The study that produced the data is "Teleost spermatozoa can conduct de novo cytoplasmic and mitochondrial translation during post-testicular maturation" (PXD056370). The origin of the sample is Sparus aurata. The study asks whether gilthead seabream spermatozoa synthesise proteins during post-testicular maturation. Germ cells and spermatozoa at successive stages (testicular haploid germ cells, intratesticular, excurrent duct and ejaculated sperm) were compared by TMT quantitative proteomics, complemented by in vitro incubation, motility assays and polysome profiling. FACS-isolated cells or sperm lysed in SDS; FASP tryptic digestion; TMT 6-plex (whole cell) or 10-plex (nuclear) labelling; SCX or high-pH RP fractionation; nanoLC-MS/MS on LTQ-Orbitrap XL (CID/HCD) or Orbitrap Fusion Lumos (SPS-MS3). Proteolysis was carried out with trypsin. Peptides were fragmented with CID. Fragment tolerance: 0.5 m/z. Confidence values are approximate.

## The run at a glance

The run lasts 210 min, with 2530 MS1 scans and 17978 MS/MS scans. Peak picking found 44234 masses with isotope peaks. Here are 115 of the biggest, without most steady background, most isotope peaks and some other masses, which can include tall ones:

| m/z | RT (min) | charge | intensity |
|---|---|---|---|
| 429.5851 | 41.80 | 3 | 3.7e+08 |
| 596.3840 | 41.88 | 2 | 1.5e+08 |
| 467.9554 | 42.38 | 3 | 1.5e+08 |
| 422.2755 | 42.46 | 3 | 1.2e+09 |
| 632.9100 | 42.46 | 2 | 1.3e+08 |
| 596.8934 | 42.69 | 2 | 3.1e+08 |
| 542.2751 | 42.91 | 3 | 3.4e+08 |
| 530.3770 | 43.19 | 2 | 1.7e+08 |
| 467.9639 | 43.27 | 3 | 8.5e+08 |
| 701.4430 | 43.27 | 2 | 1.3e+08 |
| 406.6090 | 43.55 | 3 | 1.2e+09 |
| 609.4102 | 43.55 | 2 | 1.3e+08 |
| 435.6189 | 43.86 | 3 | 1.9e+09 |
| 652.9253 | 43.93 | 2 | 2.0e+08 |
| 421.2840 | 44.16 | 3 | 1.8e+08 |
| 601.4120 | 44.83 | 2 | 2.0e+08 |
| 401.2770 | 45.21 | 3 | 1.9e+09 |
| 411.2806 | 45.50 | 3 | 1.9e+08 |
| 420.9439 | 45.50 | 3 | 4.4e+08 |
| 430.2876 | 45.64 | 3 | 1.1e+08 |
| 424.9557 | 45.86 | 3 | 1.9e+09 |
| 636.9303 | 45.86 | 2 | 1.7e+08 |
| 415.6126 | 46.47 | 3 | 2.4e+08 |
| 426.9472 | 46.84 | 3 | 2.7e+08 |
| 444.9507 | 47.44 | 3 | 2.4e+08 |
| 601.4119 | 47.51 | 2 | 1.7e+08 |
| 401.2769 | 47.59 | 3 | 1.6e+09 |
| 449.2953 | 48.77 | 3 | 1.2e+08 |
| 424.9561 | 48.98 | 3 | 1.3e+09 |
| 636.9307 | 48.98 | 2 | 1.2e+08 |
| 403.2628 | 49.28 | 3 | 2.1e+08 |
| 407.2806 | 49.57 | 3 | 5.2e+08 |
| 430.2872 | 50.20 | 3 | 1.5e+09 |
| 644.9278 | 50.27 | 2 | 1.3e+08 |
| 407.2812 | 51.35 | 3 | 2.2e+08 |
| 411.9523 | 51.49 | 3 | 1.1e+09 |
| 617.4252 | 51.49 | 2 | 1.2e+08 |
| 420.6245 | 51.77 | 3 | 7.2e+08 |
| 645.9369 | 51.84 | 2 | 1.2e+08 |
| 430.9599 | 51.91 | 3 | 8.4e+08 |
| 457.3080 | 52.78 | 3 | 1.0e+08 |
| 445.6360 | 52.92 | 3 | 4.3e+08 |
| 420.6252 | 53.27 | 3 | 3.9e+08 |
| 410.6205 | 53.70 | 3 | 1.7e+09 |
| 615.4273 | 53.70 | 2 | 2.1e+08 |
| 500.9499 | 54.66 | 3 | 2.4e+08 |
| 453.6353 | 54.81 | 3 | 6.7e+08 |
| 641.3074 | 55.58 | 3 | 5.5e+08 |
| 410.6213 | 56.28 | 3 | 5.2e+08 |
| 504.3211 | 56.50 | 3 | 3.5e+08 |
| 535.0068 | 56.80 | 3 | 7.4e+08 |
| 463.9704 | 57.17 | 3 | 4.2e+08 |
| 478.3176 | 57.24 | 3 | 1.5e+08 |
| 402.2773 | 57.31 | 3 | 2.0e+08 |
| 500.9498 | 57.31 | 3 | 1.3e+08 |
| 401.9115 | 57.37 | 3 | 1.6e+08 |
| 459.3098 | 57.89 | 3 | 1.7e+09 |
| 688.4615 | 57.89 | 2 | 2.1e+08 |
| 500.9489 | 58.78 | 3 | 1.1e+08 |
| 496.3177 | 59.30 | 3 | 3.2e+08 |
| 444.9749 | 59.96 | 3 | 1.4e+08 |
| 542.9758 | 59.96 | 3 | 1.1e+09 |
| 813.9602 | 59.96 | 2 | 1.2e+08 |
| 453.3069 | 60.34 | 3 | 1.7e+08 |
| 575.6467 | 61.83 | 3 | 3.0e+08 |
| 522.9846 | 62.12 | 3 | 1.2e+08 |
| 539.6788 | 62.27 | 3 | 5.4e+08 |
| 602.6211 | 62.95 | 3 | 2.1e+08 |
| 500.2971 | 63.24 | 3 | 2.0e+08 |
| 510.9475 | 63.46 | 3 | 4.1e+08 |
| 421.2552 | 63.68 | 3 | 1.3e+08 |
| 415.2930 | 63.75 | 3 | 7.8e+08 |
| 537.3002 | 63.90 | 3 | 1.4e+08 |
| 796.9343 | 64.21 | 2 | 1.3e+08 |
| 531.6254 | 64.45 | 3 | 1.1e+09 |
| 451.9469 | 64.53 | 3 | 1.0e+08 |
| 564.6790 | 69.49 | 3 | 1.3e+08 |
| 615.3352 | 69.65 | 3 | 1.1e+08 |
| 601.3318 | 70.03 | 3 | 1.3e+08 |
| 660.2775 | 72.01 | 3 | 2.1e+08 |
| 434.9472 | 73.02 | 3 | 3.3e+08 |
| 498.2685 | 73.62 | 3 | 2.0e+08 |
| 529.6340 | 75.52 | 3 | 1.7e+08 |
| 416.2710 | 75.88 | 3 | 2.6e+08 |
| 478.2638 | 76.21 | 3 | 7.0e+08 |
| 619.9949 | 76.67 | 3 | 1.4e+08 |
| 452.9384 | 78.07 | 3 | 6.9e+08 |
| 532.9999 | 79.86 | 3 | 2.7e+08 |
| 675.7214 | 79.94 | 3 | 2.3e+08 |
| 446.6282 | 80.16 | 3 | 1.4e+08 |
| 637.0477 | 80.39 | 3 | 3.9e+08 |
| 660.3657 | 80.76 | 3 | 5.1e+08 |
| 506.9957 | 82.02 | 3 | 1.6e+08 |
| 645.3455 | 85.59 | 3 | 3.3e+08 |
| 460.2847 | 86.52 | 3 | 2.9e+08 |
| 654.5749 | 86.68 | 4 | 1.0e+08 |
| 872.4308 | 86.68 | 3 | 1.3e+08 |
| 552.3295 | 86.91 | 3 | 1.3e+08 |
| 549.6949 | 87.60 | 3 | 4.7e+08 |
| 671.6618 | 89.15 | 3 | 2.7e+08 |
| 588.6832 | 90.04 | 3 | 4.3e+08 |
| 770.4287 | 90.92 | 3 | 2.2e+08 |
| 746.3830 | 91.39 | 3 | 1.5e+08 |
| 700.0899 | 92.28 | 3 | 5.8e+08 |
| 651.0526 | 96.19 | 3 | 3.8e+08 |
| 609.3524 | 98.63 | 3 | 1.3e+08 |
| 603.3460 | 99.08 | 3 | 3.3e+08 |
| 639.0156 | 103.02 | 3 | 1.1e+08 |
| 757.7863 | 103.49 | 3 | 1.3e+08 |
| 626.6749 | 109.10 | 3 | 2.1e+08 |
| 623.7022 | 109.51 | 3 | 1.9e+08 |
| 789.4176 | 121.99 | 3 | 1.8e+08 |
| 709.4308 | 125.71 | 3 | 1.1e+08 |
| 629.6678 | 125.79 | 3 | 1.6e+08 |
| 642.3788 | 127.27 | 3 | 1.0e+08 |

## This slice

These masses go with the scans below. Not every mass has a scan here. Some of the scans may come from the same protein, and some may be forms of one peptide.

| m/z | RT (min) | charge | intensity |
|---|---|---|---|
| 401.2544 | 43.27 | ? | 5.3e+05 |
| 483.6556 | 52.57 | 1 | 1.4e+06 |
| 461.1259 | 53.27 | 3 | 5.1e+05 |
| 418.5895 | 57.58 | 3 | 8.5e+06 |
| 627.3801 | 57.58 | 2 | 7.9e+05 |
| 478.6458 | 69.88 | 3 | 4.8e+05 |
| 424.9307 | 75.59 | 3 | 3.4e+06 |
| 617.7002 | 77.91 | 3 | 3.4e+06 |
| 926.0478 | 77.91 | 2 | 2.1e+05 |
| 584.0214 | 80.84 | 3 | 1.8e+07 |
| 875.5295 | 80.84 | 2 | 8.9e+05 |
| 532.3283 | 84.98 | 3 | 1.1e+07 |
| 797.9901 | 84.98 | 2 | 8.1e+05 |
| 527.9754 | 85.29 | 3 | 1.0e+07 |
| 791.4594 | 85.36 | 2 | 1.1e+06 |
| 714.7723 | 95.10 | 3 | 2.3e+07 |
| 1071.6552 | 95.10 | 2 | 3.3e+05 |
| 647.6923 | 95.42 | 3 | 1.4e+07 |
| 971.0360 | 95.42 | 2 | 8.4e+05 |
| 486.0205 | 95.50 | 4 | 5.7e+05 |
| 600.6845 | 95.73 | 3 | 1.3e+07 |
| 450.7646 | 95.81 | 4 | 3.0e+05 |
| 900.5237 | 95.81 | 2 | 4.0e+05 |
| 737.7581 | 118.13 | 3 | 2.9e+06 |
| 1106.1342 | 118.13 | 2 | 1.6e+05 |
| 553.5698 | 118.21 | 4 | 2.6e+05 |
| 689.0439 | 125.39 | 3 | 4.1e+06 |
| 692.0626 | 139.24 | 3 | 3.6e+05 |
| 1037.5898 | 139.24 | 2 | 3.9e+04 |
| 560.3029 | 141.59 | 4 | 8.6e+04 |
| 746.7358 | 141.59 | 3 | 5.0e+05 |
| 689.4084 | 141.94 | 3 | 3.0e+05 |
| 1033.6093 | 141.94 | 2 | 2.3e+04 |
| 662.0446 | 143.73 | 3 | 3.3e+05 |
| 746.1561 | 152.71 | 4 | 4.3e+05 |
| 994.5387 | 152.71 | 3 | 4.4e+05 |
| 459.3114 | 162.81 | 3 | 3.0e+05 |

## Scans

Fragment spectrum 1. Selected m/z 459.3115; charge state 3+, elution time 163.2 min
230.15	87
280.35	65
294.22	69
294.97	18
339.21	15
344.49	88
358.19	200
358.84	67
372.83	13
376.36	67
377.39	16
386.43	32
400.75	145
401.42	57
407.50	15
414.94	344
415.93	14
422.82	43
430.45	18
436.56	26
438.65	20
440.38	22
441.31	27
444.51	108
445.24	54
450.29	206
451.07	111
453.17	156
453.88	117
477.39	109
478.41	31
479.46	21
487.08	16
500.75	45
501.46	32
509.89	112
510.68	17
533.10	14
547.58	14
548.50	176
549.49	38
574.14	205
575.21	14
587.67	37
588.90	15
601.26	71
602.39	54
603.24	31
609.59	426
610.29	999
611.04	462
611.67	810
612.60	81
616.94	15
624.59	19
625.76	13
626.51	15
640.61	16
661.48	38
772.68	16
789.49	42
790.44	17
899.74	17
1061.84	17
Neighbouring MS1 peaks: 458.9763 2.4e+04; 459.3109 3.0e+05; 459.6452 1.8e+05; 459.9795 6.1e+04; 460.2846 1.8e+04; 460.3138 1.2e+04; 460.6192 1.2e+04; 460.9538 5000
Peak annotations: -
Ranked matches: unidentified

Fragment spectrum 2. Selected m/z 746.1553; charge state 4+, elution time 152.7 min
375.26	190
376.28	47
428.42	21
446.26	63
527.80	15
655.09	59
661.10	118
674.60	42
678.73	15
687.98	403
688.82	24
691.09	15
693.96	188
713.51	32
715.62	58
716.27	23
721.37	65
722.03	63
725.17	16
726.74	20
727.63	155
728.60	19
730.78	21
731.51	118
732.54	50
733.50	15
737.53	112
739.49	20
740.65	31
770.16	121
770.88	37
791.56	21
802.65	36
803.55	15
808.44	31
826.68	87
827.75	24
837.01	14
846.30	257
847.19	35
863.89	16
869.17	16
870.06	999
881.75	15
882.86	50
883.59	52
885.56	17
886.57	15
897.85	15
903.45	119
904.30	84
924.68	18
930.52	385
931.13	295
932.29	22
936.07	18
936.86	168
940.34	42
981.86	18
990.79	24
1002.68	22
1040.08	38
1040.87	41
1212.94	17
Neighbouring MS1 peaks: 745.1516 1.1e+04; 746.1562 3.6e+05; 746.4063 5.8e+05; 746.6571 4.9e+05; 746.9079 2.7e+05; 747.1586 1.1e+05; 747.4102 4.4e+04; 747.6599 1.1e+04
Peak annotations:
mz,ion
375.26,y3+
376.28,y3+ iso1
446.26,y4+
731.51,y7+
732.54,y7+ iso1
826.68,b14++
903.45,y9+
904.30,y9+ iso1
931.13,b16-H2O++
1002.68,y10+
1040.08,b18++
Ranked matches:
- (+229.16)-LEAARPALEEAEAALNTVTAGDIATVR (99%)
Source protein: Dynein axonemal heavy chain 8 (DNAH8, A0A671YVZ2)

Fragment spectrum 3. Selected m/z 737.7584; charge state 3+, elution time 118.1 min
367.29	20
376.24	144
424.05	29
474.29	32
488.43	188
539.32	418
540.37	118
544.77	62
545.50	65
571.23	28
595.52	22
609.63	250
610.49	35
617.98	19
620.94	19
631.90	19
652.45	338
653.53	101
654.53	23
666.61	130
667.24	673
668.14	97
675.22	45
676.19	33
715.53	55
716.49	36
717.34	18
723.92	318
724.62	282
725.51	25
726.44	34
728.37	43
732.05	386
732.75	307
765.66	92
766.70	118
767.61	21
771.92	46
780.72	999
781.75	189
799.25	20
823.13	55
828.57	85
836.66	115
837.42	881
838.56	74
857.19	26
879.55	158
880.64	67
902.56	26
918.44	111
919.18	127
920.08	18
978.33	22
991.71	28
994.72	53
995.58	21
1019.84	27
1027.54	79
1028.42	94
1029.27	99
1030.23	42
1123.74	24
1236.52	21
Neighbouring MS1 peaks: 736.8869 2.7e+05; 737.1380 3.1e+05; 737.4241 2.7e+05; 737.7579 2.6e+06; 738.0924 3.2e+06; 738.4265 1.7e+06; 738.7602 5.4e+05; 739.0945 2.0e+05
Peak annotations:
mz,ion
376.24,y1+
488.43,b4++
539.32,y2+
540.37,y2+ iso1
609.63,b6++
652.45,y3+
653.53,y3+ iso1
667.24,b7++
723.92,b8++
732.05,precursor-H2O+++
765.66,y4+
780.72,b9++
837.42,b10++
879.55,y5+
880.64,y5+ iso1
918.44,b11++
994.72,y6+
995.58,y6+ iso1
1123.74,y7+
Ranked matches:
- (+229.16)-K(+229.16)MQELEDNLLYK(+229.16) (99%)
Source protein: Dynein axonemal heavy chain 8 (DNAH8, A0A671YVZ2)

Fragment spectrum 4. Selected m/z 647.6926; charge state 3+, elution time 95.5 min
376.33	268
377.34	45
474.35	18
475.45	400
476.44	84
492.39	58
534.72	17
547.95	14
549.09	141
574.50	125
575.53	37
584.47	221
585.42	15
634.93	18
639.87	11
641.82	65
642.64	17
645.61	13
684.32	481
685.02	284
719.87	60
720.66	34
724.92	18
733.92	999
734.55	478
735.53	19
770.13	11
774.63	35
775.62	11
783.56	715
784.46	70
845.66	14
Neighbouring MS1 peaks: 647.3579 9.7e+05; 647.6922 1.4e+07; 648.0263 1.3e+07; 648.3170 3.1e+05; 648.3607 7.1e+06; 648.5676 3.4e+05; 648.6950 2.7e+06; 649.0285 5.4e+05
Peak annotations:
mz,ion
376.33,y1+
475.45,y2+
476.44,y2+ iso1
492.39,b7++
549.09,b8++
574.50,y3+
575.53,y3+ iso1
584.47,b9++
641.82,precursor-H2O+++
684.32,b11++
733.92,b12++
774.63,y5+
775.62,y5+ iso1
783.56,b13++
Ranked matches:
- (+229.16)-LADHSDDLAEAVVK(+229.16) (99%)
Source protein: Sperm-associated antigen 6 (SPAG6, A0A671WBP1)

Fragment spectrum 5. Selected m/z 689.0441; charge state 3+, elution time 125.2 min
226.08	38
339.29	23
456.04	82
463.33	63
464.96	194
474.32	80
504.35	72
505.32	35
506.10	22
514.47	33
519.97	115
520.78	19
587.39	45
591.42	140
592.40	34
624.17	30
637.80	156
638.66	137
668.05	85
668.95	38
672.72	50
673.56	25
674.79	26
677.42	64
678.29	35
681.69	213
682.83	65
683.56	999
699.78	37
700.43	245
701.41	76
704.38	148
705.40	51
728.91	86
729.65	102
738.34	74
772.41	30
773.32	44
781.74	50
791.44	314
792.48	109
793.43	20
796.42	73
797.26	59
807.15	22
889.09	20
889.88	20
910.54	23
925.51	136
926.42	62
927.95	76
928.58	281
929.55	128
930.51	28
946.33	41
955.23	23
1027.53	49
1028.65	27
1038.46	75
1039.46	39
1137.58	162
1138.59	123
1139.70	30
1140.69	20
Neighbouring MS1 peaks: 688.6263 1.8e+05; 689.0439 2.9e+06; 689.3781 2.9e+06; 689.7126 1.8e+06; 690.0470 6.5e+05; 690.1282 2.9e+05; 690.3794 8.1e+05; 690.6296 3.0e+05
Peak annotations:
mz,ion
464.96,y8++
474.32,b2+
504.35,y4+
514.47,y9++
519.97,b7++
587.39,b3+
591.42,y5+
592.40,y5+ iso1
637.80,b9++
681.69,b10++
683.56,y12++
700.43,b4+
701.41,b4+ iso1
704.38,y6+
705.40,y6+ iso1
728.91,b11-H2O++
781.74,b12++
791.44,y7+
792.48,y7+ iso1
796.42,y14++
889.09,b14++
925.51,b6+
926.42,b6+ iso1
928.58,y8+
929.55,y8+ iso1
1027.53,y9+
1028.65,y9+ iso1
1137.58,b8+
1138.59,b8+ iso1
Ranked matches:
- (+229.16)-EDILPQLVHSLSSQNR (99%)
Source protein: Sperm-associated antigen 6 (SPAG6, A0A671WBP1)

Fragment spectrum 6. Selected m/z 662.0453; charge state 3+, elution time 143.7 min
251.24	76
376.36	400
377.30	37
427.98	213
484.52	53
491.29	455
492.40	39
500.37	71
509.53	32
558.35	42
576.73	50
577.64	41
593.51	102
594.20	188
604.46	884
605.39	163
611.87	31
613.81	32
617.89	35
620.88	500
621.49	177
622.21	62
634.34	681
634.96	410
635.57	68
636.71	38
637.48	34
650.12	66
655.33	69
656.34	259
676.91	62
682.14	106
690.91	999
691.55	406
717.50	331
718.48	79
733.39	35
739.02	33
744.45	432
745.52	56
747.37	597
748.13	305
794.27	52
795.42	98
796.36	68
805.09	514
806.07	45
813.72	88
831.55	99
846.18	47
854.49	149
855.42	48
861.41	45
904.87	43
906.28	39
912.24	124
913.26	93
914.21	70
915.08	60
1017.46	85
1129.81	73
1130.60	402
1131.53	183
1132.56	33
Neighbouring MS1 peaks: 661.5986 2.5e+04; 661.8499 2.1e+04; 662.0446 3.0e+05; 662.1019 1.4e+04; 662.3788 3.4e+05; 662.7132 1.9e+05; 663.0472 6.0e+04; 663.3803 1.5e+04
Peak annotations:
mz,ion
376.36,y1+
377.30,y1+ iso1
427.98,y5++
484.52,y6++
491.29,y2+
492.40,y2+ iso1
500.37,b7-H2O++
558.35,b3+
604.46,y3+
605.39,y3+ iso1
620.88,y8++
634.34,b9++
656.34,precursor-H2O+++
682.14,b10-H2O++
690.91,b10++
717.50,y4+
718.48,y4+ iso1
744.45,b5+
745.52,b5+ iso1
747.37,b11++
805.09,b12++
831.55,b6+
854.49,y5+
855.42,y5+ iso1
1017.46,b7+
1130.60,b8+
1131.53,b8+ iso1
Ranked matches:
- (+229.16)-QSIADSWLHLLDK(+229.16) (99%)
Source protein: Phospholipase D family, member 7 (pld7, A0A671YAC6)

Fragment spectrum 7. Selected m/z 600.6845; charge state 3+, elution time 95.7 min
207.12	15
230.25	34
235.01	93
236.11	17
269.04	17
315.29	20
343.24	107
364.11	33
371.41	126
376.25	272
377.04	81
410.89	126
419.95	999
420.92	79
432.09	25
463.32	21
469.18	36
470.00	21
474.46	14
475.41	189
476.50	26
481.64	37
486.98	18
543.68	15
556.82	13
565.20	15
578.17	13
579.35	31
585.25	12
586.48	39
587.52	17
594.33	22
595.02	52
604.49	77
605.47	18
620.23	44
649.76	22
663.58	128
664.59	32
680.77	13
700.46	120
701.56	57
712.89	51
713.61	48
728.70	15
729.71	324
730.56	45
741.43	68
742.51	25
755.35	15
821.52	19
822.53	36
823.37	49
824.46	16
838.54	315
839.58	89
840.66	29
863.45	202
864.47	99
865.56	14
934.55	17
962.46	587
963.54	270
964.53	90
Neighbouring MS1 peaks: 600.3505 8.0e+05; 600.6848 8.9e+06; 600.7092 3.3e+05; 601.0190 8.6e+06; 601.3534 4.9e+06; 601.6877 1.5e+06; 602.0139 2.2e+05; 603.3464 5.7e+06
Peak annotations:
mz,ion
343.24,b1+
371.41,y4++
376.25,y1+
410.89,y5-H2O++
419.95,y5++
469.18,y6++
475.41,y2+
476.50,y2+ iso1
604.49,y3+
605.47,y3+ iso1
663.58,b9++
700.46,b4+
701.56,b4+ iso1
712.89,b10++
729.71,y10++
741.43,y4+
742.51,y4+ iso1
838.54,y5+
839.58,y5+ iso1
863.45,b5+
864.47,b5+ iso1
962.46,b6+
963.54,b6+ iso1
Ranked matches:
- (+229.16)-LPPYYVPHEVK(+229.16) (99%)
Source protein: Dynein axonemal heavy chain 8 (DNAH8, A0A671YVZ2)

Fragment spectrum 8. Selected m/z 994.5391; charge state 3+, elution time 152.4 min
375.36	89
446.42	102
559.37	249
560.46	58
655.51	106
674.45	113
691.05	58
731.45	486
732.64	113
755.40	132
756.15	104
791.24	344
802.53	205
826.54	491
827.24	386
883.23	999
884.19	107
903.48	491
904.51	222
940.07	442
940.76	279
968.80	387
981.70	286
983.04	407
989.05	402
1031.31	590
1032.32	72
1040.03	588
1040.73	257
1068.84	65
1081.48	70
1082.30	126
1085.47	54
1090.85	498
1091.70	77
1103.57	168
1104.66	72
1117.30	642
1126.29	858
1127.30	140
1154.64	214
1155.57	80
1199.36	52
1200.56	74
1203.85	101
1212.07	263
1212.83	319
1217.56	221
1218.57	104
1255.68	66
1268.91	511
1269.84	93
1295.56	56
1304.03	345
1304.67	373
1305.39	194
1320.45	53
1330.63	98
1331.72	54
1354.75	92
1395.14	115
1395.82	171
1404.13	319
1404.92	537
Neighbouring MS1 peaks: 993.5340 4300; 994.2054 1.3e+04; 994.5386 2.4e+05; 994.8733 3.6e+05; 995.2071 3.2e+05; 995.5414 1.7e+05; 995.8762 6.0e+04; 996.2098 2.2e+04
Same neutral mass as scan 2, in a different charge state and at about the same time. Recurring here: that scan's b14++, b18++, y3+, y4+, y7+ and y9+.
Peak annotations:
mz,ion
375.36,y3+
446.42,y4+
559.37,y5+
560.46,y5+ iso1
655.51,b10++
674.45,y6+
691.05,b11++
731.45,y7+
732.64,y7+ iso1
755.40,b12++
791.24,b13++
802.53,y8+
826.54,b14++
883.23,b15++
903.48,y9+
904.51,y9+ iso1
940.07,b16++
981.70,b17-H2O++
1040.03,b18++
1085.47,y11-H2O+
1090.85,b19++
1103.57,y11+
1104.66,y11+ iso1
1117.30,b20-H2O++
1126.29,b20++
1154.64,b21++
1200.56,y12-NH3+
1212.07,b22++
1217.56,y12+
1218.57,y12+ iso1
1255.68,y25++
1268.91,b23++
1304.67,b24++
1320.45,y26++
1330.63,y13+
1331.72,y13+ iso1
1354.75,b25++
1404.13,b26++
Ranked matches:
- (+229.16)-LEAARPALEEAEAALNTVTAGDIATVR (99%)
Source protein: Dynein axonemal heavy chain 8 (DNAH8, A0A671YVZ2)

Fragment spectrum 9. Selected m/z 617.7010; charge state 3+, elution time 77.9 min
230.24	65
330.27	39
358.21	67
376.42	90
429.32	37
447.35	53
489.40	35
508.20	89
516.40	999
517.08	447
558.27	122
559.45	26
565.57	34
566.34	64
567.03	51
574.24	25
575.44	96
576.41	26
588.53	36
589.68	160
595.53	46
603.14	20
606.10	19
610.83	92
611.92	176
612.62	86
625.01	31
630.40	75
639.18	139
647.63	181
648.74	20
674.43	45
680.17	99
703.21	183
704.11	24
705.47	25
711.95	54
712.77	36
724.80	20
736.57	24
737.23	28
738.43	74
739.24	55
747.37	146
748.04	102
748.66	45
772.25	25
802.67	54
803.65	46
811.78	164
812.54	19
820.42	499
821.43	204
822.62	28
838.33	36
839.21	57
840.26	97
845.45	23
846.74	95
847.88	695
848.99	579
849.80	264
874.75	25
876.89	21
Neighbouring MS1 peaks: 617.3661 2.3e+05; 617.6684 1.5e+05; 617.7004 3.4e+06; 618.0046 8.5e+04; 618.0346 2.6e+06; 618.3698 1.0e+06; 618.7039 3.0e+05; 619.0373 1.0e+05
Peak annotations:
mz,ion
330.27,a1+
376.42,y1+
447.35,y2+
516.40,y5++
558.27,b3+
559.45,b3+ iso1
575.44,y3+
576.41,y3+ iso1
589.68,b6++
611.92,precursor-H2O+++
639.18,b7++
647.63,y7++
674.43,y4+
703.21,b8++ or y8-H2O++
705.47,b4+
711.95,y8++
747.37,y9++
820.42,b5+
821.43,b5+ iso1
Ranked matches:
- (+229.16)-QAEFDK(+229.16)VQAK(+229.16) (99%)
Source protein: Dynein axonemal heavy chain 8 (DNAH8, A0A671YVZ2)

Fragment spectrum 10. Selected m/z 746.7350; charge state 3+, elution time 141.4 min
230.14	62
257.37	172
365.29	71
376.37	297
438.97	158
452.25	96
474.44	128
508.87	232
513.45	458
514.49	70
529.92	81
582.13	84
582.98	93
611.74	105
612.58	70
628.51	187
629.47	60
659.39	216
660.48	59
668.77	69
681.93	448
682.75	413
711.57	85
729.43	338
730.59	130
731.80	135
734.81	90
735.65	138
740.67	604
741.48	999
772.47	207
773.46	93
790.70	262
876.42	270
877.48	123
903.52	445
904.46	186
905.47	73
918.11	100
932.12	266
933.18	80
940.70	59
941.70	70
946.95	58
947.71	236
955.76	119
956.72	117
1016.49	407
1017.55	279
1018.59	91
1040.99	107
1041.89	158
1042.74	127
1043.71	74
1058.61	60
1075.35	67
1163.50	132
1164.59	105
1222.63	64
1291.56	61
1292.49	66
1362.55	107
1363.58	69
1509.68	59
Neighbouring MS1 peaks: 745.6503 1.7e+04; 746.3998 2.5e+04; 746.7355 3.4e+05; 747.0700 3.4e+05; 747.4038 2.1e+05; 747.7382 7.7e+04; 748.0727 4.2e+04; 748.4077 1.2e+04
Peak annotations:
mz,ion
257.37,y2++
365.29,y4++
376.37,y1+
438.97,y5++
452.25,b6++
474.44,y6++
508.87,b7++
513.45,y2+
514.49,y2+ iso1
611.74,y8++
628.51,y3+
629.47,y3+ iso1
659.39,b4+
660.48,b4+ iso1
668.77,y9++
681.93,b10++
711.57,y4-H2O+
729.43,y4+
730.59,y4+ iso1
740.67,precursor-H2O+++
772.47,b5+
773.46,b5+ iso1
790.70,y11++
876.42,y5+
877.48,y5+ iso1
903.52,b6+
904.46,b6+ iso1
932.12,b14++
947.71,y6+
955.76,y14++
1016.49,b7+
1017.55,b7+ iso1
1058.61,y7-NH3+
1163.50,b8+
1164.59,b8+ iso1
1222.63,y8+
1291.56,b9+
1362.55,b10+
1363.58,b10+ iso1
1509.68,b11+
Ranked matches:
- (+229.16)-VSQDLMLFQAFTDHK(+229.16) (99%)
Source protein: Dynein axonemal intermediate chain 3 (DNAI3, A0A671Y2K0)

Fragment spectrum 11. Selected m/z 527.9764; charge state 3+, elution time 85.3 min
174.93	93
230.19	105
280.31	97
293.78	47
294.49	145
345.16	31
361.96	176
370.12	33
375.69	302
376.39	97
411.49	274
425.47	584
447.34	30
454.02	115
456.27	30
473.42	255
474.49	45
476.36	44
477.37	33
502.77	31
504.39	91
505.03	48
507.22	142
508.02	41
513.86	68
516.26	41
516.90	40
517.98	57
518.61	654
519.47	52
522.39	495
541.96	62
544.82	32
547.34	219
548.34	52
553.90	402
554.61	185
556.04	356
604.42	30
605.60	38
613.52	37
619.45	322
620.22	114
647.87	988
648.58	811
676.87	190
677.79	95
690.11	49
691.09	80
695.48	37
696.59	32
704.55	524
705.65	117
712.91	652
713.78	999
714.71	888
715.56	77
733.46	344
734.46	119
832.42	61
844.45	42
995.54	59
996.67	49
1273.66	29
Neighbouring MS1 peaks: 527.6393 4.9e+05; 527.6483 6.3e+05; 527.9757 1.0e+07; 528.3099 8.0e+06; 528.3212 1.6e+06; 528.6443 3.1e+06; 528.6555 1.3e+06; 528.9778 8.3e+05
Peak annotations:
mz,ion
174.93,y1+
294.49,b1++
345.16,y3+
375.69,b2++
425.47,b3++
454.02,b4++
476.36,y4+
518.61,b5++
522.39,precursor-H2O+++
544.82,b6-H2O++
547.34,y5+
548.34,y5+ iso1
553.90,b6++
619.45,b7++
647.87,b8++
695.48,b9-H2O++
704.55,b9++
733.46,y7+
734.46,y7+ iso1
832.42,y8+
995.54,y9+
Ranked matches:
- (+229.16)-K(+229.16)YVGEAMGLR (99%)
Source protein: Dynein axonemal heavy chain 8 (DNAH8, A0A671YVZ2)

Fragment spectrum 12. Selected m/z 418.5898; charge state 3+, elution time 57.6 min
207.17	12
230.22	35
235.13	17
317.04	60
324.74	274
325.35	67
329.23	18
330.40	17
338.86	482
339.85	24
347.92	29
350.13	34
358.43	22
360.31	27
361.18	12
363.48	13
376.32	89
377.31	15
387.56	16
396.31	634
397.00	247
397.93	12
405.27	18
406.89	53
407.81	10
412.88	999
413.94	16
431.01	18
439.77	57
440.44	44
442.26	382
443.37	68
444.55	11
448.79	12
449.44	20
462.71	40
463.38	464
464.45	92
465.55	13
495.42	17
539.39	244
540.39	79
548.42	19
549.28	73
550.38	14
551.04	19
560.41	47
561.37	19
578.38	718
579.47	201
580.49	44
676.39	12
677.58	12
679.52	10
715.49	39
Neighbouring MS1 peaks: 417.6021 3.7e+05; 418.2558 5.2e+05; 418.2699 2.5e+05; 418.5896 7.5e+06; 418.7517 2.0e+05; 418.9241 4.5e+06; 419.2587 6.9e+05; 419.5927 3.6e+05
Peak annotations:
mz,ion
338.86,b4++
376.32,y1+
377.31,y1+ iso1
396.31,b5++
406.89,y5++
412.88,precursor-H2O+++
439.77,b6++
442.26,b2+
443.37,b2+ iso1
463.38,y2+
464.45,y2+ iso1
539.39,b3+
540.39,b3+ iso1
560.41,y3-H2O+
561.37,y3-H2O+ iso1
578.38,y3+
579.47,y3+ iso1
715.49,y4+
Ranked matches:
- (+229.16)-VLPHDSK(+229.16) (99%)
Source protein: Sperm-associated antigen 6 (SPAG6, A0A671WBP1)

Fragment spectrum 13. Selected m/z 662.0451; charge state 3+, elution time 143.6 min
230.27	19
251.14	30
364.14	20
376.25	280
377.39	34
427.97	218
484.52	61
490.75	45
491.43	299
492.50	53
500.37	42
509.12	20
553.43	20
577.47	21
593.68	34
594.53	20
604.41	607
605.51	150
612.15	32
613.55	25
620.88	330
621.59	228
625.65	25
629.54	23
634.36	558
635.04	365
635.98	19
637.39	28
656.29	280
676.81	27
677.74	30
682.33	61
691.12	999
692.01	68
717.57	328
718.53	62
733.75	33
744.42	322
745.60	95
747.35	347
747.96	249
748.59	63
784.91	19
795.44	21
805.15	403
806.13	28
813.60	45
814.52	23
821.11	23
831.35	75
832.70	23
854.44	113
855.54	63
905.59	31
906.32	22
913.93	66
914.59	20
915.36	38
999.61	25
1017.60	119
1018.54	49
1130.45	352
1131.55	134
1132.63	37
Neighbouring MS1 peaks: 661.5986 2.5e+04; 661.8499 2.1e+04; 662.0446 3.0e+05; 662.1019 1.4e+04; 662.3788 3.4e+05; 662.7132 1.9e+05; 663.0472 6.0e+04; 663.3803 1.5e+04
The same precursor as scan 6 and at about the same time. Recurring here: scan 6's y1+, y2+, y3+, y4+, y5+, y5++, y6++ and y8++.
Peak annotations:
mz,ion
376.25,y1+
377.39,y1+ iso1
427.97,y5++
484.52,y6++
491.43,y2+
492.50,y2+ iso1
577.47,y7++
604.41,y3+
605.51,y3+ iso1
620.88,y8++
629.54,b4+
634.36,b9++
656.29,precursor-H2O+++
691.12,b10++
717.57,y4+
718.53,y4+ iso1
744.42,b5+
745.60,b5+ iso1
747.35,b11++
805.15,b12++
831.35,b6+
854.44,y5+
855.54,y5+ iso1
1017.60,b7+
1018.54,b7+ iso1
1130.45,b8+
1131.55,b8+ iso1
Ranked matches:
- (+229.16)-QSIADSWLHLLDK(+229.16) (99%)
Source protein: Phospholipase D family, member 7 (pld7, A0A671YAC6)

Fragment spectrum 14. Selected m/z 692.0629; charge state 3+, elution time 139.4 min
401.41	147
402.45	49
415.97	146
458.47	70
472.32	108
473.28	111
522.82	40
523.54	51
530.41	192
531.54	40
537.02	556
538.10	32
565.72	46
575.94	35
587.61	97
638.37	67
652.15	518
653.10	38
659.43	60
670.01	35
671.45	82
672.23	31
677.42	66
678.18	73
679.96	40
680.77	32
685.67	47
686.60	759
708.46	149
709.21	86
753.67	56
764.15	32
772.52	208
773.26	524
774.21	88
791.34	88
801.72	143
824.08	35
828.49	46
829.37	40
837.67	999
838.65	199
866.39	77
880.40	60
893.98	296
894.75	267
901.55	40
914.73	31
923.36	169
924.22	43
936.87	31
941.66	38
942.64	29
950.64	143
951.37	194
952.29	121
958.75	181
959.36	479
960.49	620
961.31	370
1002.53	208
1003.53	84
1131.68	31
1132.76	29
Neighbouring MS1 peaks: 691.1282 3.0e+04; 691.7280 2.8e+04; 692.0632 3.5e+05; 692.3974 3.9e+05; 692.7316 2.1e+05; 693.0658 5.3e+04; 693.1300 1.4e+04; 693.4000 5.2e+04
Peak annotations:
mz,ion
401.41,y3+
402.45,y3+ iso1
415.97,b3++
472.32,b4++
473.28,b2+
530.41,y4+
531.54,y4+ iso1
537.02,b5++
587.61,b6++
652.15,b7++
659.43,y5+
708.46,b8++
772.52,y6+
773.26,b9++
801.72,y11++
837.67,b10++
893.98,b11++
901.55,y7+
950.64,b12++
1002.53,y8+
1003.53,y8+ iso1
1131.68,y9+
Ranked matches:
- (+229.16)-NEK(+229.16)LETEIEELLR (99%)
Source protein: Dynein regulatory complex protein 10 (iqcd, A0A671WEG1)

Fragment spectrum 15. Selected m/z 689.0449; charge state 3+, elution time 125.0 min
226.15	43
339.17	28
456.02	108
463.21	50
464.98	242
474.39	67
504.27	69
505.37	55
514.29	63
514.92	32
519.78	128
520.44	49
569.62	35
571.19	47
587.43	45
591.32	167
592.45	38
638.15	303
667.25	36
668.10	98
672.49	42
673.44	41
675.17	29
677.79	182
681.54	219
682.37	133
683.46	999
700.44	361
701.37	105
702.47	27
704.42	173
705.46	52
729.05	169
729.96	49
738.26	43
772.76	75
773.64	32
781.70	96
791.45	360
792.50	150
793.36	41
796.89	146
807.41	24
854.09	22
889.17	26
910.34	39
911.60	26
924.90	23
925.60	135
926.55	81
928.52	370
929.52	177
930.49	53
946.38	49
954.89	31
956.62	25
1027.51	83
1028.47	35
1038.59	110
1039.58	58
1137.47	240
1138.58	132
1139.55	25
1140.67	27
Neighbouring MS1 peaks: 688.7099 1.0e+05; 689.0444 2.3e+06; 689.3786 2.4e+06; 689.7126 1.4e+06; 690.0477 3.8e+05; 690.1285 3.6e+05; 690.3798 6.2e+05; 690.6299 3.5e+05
The same precursor as scan 5 and at about the same time. Recurring here: that scan's y5+, y6+, y7+, y8+, y8++, y9+, y9++ and y14++.
Peak annotations:
mz,ion
456.02,y12+++ or y8-H2O++
464.98,y8++
474.39,b2+
504.27,y4+
514.29,y9++
587.43,b3+
591.32,y5+
592.45,y5+ iso1
638.15,b9++
681.54,b10++
700.44,b4+
701.37,b4+ iso1
704.42,y6+
705.46,y6+ iso1
729.05,b11-H2O++
781.70,b12++
791.45,y7+
792.50,y7+ iso1
796.89,y14++
854.09,y15++
889.17,b14++
925.60,b6+
926.55,b6+ iso1
928.52,y8+
929.52,y8+ iso1
1027.51,y9+
1028.47,y9+ iso1
1038.59,b7+
1039.58,b7+ iso1
1140.67,y10+
Ranked matches:
- (+229.16)-EDILPQLVHSLSSQNR (99%)
Source protein: Sperm-associated antigen 6 (SPAG6, A0A671WBP1)

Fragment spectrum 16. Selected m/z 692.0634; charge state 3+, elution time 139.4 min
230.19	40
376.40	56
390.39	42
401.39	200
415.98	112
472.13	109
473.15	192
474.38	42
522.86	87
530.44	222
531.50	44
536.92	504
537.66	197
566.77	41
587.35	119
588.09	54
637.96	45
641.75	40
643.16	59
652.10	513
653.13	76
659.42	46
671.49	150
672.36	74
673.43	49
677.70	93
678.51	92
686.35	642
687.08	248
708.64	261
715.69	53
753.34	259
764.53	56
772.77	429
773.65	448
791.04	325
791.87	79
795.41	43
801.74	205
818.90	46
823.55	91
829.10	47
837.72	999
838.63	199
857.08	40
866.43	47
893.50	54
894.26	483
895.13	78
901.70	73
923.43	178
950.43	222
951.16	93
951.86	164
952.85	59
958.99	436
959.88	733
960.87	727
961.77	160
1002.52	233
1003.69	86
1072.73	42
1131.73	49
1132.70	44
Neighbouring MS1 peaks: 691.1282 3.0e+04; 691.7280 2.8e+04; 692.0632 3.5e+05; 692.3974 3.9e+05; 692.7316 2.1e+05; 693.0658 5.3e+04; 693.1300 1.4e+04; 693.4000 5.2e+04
Same precursor as scan 14 and at about the same time. The peaks in common include that scan's b12++, y3+, y4+, y5+, y7+, y8+, y9+ and y11++.
Peak annotations:
mz,ion
401.39,y3+
415.98,b3++
473.15,b2+
530.44,y4+
531.50,y4+ iso1
536.92,b5++
587.35,b6++
652.10,b7++
659.42,y5+
686.35,precursor-H2O+++
708.64,b8++
772.77,y6+ or b9++
801.74,y11++
837.72,b10++
857.08,y12-H2O++
866.43,y12++
894.26,b11++
901.70,y7+
950.43,b12++
1002.52,y8+
1003.69,y8+ iso1
1072.73,b5+
1131.73,y9+
1132.70,y9+ iso1
Ranked matches:
- (+229.16)-NEK(+229.16)LETEIEELLR (99%)
Source protein: Dynein regulatory complex protein 10 (iqcd, A0A671WEG1)

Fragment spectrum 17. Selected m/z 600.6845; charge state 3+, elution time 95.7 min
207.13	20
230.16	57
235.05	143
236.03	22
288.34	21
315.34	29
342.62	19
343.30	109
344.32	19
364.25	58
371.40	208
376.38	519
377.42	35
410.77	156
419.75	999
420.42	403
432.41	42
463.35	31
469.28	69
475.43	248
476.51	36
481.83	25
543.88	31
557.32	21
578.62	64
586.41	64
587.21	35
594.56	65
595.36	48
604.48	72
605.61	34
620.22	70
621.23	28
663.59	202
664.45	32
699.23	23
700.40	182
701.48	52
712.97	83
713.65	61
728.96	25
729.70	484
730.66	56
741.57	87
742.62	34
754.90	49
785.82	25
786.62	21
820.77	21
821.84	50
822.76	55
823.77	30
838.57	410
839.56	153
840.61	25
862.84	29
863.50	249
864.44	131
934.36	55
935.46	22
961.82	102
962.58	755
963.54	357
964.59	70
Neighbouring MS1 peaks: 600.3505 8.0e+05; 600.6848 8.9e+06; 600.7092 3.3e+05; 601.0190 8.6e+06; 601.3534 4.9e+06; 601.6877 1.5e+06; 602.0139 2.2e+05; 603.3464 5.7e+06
The same precursor as scan 7 and at about the same time. Shared peaks include that scan's y1+, y2+, y3+, y4+, y4++, y5+, y5++ and y10++.
Peak annotations:
mz,ion
315.34,a1+
343.30,b1+
371.40,y4++
376.38,y1+
377.42,y1+ iso1
410.77,y5-H2O++
419.75,y5++
432.41,b5++
475.43,y2+
476.51,y2+ iso1
481.83,b6++
586.41,y3-H2O+
604.48,y3+
605.61,y3+ iso1
663.59,b9++
700.40,b4+
701.48,b4+ iso1
712.97,b10++
729.70,y10++
741.57,y4+
742.62,y4+ iso1
838.57,y5+
839.56,y5+ iso1
863.50,b5+
864.44,b5+ iso1
962.58,b6+
963.54,b6+ iso1
Ranked matches:
- (+229.16)-LPPYYVPHEVK(+229.16) (99%)
Source protein: Dynein axonemal heavy chain 8 (DNAH8, A0A671YVZ2)

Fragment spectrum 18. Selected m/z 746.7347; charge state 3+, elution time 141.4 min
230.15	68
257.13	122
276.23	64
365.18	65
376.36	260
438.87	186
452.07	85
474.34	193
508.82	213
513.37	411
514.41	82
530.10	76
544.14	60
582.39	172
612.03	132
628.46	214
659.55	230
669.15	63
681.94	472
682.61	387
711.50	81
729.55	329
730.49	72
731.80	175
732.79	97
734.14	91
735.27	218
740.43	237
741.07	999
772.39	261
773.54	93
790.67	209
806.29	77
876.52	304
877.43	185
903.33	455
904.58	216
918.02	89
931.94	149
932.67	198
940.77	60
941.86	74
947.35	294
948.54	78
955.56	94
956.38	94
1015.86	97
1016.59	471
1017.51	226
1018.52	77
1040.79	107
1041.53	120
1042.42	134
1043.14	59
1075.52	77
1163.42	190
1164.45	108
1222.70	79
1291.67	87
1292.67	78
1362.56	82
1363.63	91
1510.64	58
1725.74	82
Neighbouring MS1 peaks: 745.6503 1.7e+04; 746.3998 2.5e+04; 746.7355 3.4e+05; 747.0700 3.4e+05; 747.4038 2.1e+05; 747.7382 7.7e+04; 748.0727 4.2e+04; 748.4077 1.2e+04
Same precursor as scan 10 and at about the same time. The peaks in common include that scan's y5+, y5++, y6+, y6++, y8+, y8++, y11++ and y14++.
Peak annotations:
mz,ion
257.13,y2++
365.18,y4++
376.36,y1+
438.87,y5++
474.34,y6++
508.82,b7++
513.37,y2+
514.41,y2+ iso1
544.14,b3+
582.39,b8++
612.03,y8++
628.46,y3+
659.55,b4+ or y9-H2O++
681.94,b10++
711.50,y4-H2O+
729.55,y4+
730.49,y4+ iso1
734.14,y10++
741.07,precursor-H2O+++
772.39,b5+
773.54,b5+ iso1
790.67,y11++
806.29,b12++
876.52,y5+
877.43,y5+ iso1
903.33,b6+
931.94,b14++
947.35,y6+
948.54,y6+ iso1
955.56,y14++
1016.59,b7+
1017.51,b7+ iso1
1075.52,y7+
1163.42,b8+
1164.45,b8+ iso1
1222.70,y8+
1291.67,b9+
1292.67,b9+ iso1
1362.56,b10+
1725.74,b13+
Ranked matches:
- (+229.16)-VSQDLMLFQAFTDHK(+229.16) (99%)
Source protein: Dynein axonemal intermediate chain 3 (DNAI3, A0A671Y2K0)

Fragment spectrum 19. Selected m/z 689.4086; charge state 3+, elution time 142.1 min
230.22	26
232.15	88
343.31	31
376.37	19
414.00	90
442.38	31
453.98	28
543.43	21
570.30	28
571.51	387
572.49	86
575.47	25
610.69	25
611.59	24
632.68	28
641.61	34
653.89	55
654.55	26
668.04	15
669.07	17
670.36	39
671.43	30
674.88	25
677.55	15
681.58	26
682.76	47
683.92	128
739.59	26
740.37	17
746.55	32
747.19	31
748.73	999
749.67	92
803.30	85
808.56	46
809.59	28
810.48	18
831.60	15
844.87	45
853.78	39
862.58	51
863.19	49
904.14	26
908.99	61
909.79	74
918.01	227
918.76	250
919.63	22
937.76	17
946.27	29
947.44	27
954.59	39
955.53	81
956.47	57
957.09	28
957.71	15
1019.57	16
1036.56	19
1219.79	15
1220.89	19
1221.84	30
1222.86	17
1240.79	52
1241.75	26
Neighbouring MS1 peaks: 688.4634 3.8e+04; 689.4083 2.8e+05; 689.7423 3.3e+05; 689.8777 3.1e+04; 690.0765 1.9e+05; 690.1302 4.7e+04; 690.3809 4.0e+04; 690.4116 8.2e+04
Peak annotations:
mz,ion
232.15,y2+
343.31,b1+
414.00,b5++
442.38,b2+
543.43,a3+
571.51,b3+
632.68,b9++
746.55,b11++
748.73,y13++
803.30,y7+ or b12++
808.56,b5-H2O+
862.58,y15++
918.01,b14++
1240.79,y11+
1241.75,y11+ iso1
Ranked matches:
- (+229.16)-LVEVRPLINDLLTEGR (99%)
Source protein: Karyopherin (importin) beta 1 (KPNB1, A0A671W630)

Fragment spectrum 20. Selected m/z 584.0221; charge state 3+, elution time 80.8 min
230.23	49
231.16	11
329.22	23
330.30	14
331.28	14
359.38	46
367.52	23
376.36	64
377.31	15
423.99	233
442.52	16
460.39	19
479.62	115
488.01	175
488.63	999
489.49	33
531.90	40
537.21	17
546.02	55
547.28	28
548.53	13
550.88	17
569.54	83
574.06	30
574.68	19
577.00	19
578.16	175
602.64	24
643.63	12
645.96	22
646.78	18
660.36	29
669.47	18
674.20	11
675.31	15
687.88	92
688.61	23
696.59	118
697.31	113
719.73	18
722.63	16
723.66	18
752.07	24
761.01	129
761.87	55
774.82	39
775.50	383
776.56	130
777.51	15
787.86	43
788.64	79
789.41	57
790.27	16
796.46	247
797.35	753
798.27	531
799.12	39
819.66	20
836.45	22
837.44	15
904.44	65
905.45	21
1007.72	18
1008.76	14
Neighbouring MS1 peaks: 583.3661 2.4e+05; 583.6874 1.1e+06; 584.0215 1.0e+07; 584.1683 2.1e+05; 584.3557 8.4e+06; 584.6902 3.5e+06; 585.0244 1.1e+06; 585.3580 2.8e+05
Peak annotations:
mz,ion
367.52,y2++
376.36,y1+
377.31,y1+ iso1
423.99,y3++
479.62,y4-H2O++
488.63,y4++
546.02,y5++
547.28,b3+
578.16,precursor-H2O+++
602.64,y6++
645.96,y7++
660.36,b4+
696.59,y8++
775.50,b5+
776.56,b5+ iso1
904.44,b6+
905.45,b6+ iso1
Ranked matches:
- (+229.16)-ETSLDEIK(+229.16)K(+229.16) (99%)
Source protein: Stathmin (STMN1, A0A671W6H9)

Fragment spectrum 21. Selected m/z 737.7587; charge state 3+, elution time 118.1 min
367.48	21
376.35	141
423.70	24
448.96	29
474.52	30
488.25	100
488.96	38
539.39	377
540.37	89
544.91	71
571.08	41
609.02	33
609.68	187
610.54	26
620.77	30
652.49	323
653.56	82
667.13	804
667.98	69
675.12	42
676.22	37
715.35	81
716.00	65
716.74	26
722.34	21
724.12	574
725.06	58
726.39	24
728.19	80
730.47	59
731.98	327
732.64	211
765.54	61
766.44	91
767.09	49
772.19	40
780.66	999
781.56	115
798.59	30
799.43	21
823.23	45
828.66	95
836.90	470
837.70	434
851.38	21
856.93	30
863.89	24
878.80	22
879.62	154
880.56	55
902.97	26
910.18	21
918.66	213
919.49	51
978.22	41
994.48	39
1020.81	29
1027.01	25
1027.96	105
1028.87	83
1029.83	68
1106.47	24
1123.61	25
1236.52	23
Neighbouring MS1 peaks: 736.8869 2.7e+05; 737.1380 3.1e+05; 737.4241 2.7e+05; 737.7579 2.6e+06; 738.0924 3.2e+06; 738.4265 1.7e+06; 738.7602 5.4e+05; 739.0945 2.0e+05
Same precursor as scan 3 and at about the same time. The peaks in common include that scan's b9++, b11++, y1+, y2+, y3+, y4+, y5+ and y7+.
Peak annotations:
mz,ion
376.35,y1+
488.25,b4++
539.39,y2+
540.37,y2+ iso1
609.68,b6++
652.49,y3+
653.56,y3+ iso1
667.13,b7++
715.35,b8-H2O++ or b8-NH3++
724.12,b8++
731.98,precursor-H2O+++
765.54,y4+
780.66,b9++
828.66,b3-H2O+ or b10-NH3++
836.90,b10++
879.62,y5+
880.56,y5+ iso1
918.66,b11++
1123.61,y7+
Ranked matches:
- (+229.16)-K(+229.16)MQELEDNLLYK(+229.16) (99%)
Source protein: Dynein axonemal heavy chain 8 (DNAH8, A0A671YVZ2)

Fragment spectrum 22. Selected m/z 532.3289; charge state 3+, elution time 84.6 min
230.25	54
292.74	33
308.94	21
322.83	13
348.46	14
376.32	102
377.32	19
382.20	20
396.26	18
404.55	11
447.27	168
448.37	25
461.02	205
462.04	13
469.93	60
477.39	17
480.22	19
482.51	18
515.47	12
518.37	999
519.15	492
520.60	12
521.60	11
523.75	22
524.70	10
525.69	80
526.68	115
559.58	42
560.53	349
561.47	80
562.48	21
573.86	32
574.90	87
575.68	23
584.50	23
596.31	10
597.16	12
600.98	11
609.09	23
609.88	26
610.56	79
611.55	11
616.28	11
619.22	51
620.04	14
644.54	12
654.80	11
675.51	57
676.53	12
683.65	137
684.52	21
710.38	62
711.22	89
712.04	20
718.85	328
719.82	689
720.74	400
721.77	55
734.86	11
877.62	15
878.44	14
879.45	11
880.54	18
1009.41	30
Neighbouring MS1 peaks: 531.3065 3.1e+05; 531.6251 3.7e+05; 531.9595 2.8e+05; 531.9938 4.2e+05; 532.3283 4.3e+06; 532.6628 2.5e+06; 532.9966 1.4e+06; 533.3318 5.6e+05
Peak annotations:
mz,ion
376.32,y1+
377.32,y1+ iso1
447.27,y2+
448.37,y2+ iso1
461.02,b4++
518.37,b5++
526.68,precursor-H2O+++
560.53,y3+
561.47,y3+ iso1
574.90,b6++
610.56,b7++
675.51,y4+
676.53,y4+ iso1
Ranked matches:
- (+229.16)-GK(+229.16)FEDLAK(+229.16) (99%)
Source protein: High mobility group-T protein-like (LOC115594324, A0A671YGC2)

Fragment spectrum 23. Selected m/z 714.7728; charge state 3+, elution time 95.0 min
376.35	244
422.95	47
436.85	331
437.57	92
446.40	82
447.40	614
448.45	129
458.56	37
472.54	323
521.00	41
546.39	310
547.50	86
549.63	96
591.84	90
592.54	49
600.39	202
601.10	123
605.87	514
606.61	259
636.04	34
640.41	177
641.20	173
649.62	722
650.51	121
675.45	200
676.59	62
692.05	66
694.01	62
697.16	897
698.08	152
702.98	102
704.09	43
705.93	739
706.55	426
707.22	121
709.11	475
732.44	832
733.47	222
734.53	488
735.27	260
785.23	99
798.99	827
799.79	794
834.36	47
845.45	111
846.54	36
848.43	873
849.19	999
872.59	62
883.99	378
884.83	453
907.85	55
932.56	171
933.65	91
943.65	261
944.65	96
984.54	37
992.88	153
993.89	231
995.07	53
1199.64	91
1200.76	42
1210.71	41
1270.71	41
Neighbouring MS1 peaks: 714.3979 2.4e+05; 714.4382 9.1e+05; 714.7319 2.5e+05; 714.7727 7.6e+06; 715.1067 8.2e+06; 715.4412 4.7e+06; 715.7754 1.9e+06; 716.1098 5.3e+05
Peak annotations:
mz,ion
376.35,y1+
436.85,b4++
447.40,y2+
448.45,y2+ iso1
472.54,b5++
521.00,b6++
546.39,y3+
547.50,y3+ iso1
549.63,b7++
600.39,y10++
605.87,b8++
636.04,y11++
640.41,b9-H2O++
649.62,b9++
675.45,y4+
676.59,y4+ iso1
697.16,b10-H2O++
705.93,b10++
709.11,precursor-H2O+++
732.44,y5+
733.47,y5+ iso1
734.53,b11++
798.99,b12++
845.45,y6+
846.54,y6+ iso1
848.43,b13++
872.59,b4+
883.99,b14++
907.85,y14++
932.56,y7+
933.65,y7+ iso1
943.65,b5+
944.65,b5+ iso1
1199.64,y10+
1200.76,y10+ iso1
1210.71,b8+
1270.71,y11+
Ranked matches:
- (+229.16)-VK(+229.16)GEAPGLSIGEVAK(+229.16) (99%)
Source protein: High mobility group-T protein-like (LOC115594324, A0A671YGC2)

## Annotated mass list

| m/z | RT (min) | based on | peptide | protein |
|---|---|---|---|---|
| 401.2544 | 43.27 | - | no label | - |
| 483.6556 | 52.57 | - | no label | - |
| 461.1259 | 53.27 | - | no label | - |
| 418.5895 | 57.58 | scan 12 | (+229.16)-VLPHDSK(+229.16) | SPAG6 |
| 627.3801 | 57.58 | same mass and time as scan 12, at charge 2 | (+229.16)-VLPHDSK(+229.16) | SPAG6 |
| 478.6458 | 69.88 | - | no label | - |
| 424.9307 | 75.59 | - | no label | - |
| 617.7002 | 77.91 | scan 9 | (+229.16)-QAEFDK(+229.16)VQAK(+229.16) | DNAH8 |
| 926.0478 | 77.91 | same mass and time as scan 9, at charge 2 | (+229.16)-QAEFDK(+229.16)VQAK(+229.16) | DNAH8 |
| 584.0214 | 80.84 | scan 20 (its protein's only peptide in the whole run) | (+229.16)-ETSLDEIK(+229.16)K(+229.16) | STMN1 (rests on one peptide) |
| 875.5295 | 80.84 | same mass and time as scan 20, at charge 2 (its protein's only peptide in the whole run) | (+229.16)-ETSLDEIK(+229.16)K(+229.16) | STMN1 (rests on one peptide) |
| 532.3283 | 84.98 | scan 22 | (+229.16)-GK(+229.16)FEDLAK(+229.16) | High mobility group-T protein-like (A0A671YGC2) |
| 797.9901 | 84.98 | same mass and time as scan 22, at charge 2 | (+229.16)-GK(+229.16)FEDLAK(+229.16) | High mobility group-T protein-like (A0A671YGC2) |
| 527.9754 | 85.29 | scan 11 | (+229.16)-K(+229.16)YVGEAMGLR | DNAH8 |
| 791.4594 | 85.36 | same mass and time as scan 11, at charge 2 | (+229.16)-K(+229.16)YVGEAMGLR | DNAH8 |
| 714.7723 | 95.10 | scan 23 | (+229.16)-VK(+229.16)GEAPGLSIGEVAK(+229.16) | High mobility group-T protein-like (A0A671YGC2) |
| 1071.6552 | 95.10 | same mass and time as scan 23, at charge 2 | (+229.16)-VK(+229.16)GEAPGLSIGEVAK(+229.16) | High mobility group-T protein-like (A0A671YGC2) |
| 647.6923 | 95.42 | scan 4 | (+229.16)-LADHSDDLAEAVVK(+229.16) | SPAG6 |
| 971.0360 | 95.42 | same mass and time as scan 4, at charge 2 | (+229.16)-LADHSDDLAEAVVK(+229.16) | SPAG6 |
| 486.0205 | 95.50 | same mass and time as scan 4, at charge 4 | (+229.16)-LADHSDDLAEAVVK(+229.16) | SPAG6 |
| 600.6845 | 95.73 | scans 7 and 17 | (+229.16)-LPPYYVPHEVK(+229.16) | DNAH8 |
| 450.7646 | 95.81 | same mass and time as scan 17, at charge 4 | (+229.16)-LPPYYVPHEVK(+229.16) | DNAH8 |
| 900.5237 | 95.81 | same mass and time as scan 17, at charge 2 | (+229.16)-LPPYYVPHEVK(+229.16) | DNAH8 |
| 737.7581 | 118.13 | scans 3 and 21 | (+229.16)-K(+229.16)MQELEDNLLYK(+229.16) | DNAH8 |
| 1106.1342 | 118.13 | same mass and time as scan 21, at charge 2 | (+229.16)-K(+229.16)MQELEDNLLYK(+229.16) | DNAH8 |
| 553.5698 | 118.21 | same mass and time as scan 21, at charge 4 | (+229.16)-K(+229.16)MQELEDNLLYK(+229.16) | DNAH8 |
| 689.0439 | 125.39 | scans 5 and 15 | (+229.16)-EDILPQLVHSLSSQNR | SPAG6 |
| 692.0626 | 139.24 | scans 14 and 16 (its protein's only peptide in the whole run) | (+229.16)-NEK(+229.16)LETEIEELLR | iqcd (rests on one peptide) |
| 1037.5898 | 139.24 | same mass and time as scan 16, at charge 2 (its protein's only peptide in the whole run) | (+229.16)-NEK(+229.16)LETEIEELLR | iqcd (rests on one peptide) |
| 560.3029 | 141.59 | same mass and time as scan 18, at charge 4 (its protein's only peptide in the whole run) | (+229.16)-VSQDLMLFQAFTDHK(+229.16) | DNAI3 (rests on one peptide) |
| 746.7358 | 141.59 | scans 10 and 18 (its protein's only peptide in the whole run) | (+229.16)-VSQDLMLFQAFTDHK(+229.16) | DNAI3 (rests on one peptide) |
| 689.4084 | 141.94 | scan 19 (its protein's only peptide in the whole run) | (+229.16)-LVEVRPLINDLLTEGR | KPNB1 (rests on one peptide) |
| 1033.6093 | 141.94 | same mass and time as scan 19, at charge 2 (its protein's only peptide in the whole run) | (+229.16)-LVEVRPLINDLLTEGR | KPNB1 (rests on one peptide) |
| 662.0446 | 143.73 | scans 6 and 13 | (+229.16)-QSIADSWLHLLDK(+229.16) | pld7 |
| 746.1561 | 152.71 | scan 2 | (+229.16)-LEAARPALEEAEAALNTVTAGDIATVR | DNAH8 |
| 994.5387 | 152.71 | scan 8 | (+229.16)-LEAARPALEEAEAALNTVTAGDIATVR | DNAH8 |
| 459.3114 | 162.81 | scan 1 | no label | - |

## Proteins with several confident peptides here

- Scans 2, 3, 7, 8, 9, 11, 17 and 21: 5 peptides of Dynein axonemal heavy chain 8 (DNAH8, A0A671YVZ2). These scans cover residues 2656-2682, 2827-2836, 3129-3140, 3386-3395 and 3739-3749 of its 3997 residues.
- Scans 4, 5, 12 and 15: 3 peptides of Sperm-associated antigen 6 (SPAG6, A0A671WBP1). These scans cover residues 68-97 and 439-445 of its 507 residues.
- Scans 22 and 23: 2 peptides of High mobility group-T protein-like (LOC115594324, A0A671YGC2). These scans cover residues 57-64 and 112-126 of its 206 residues.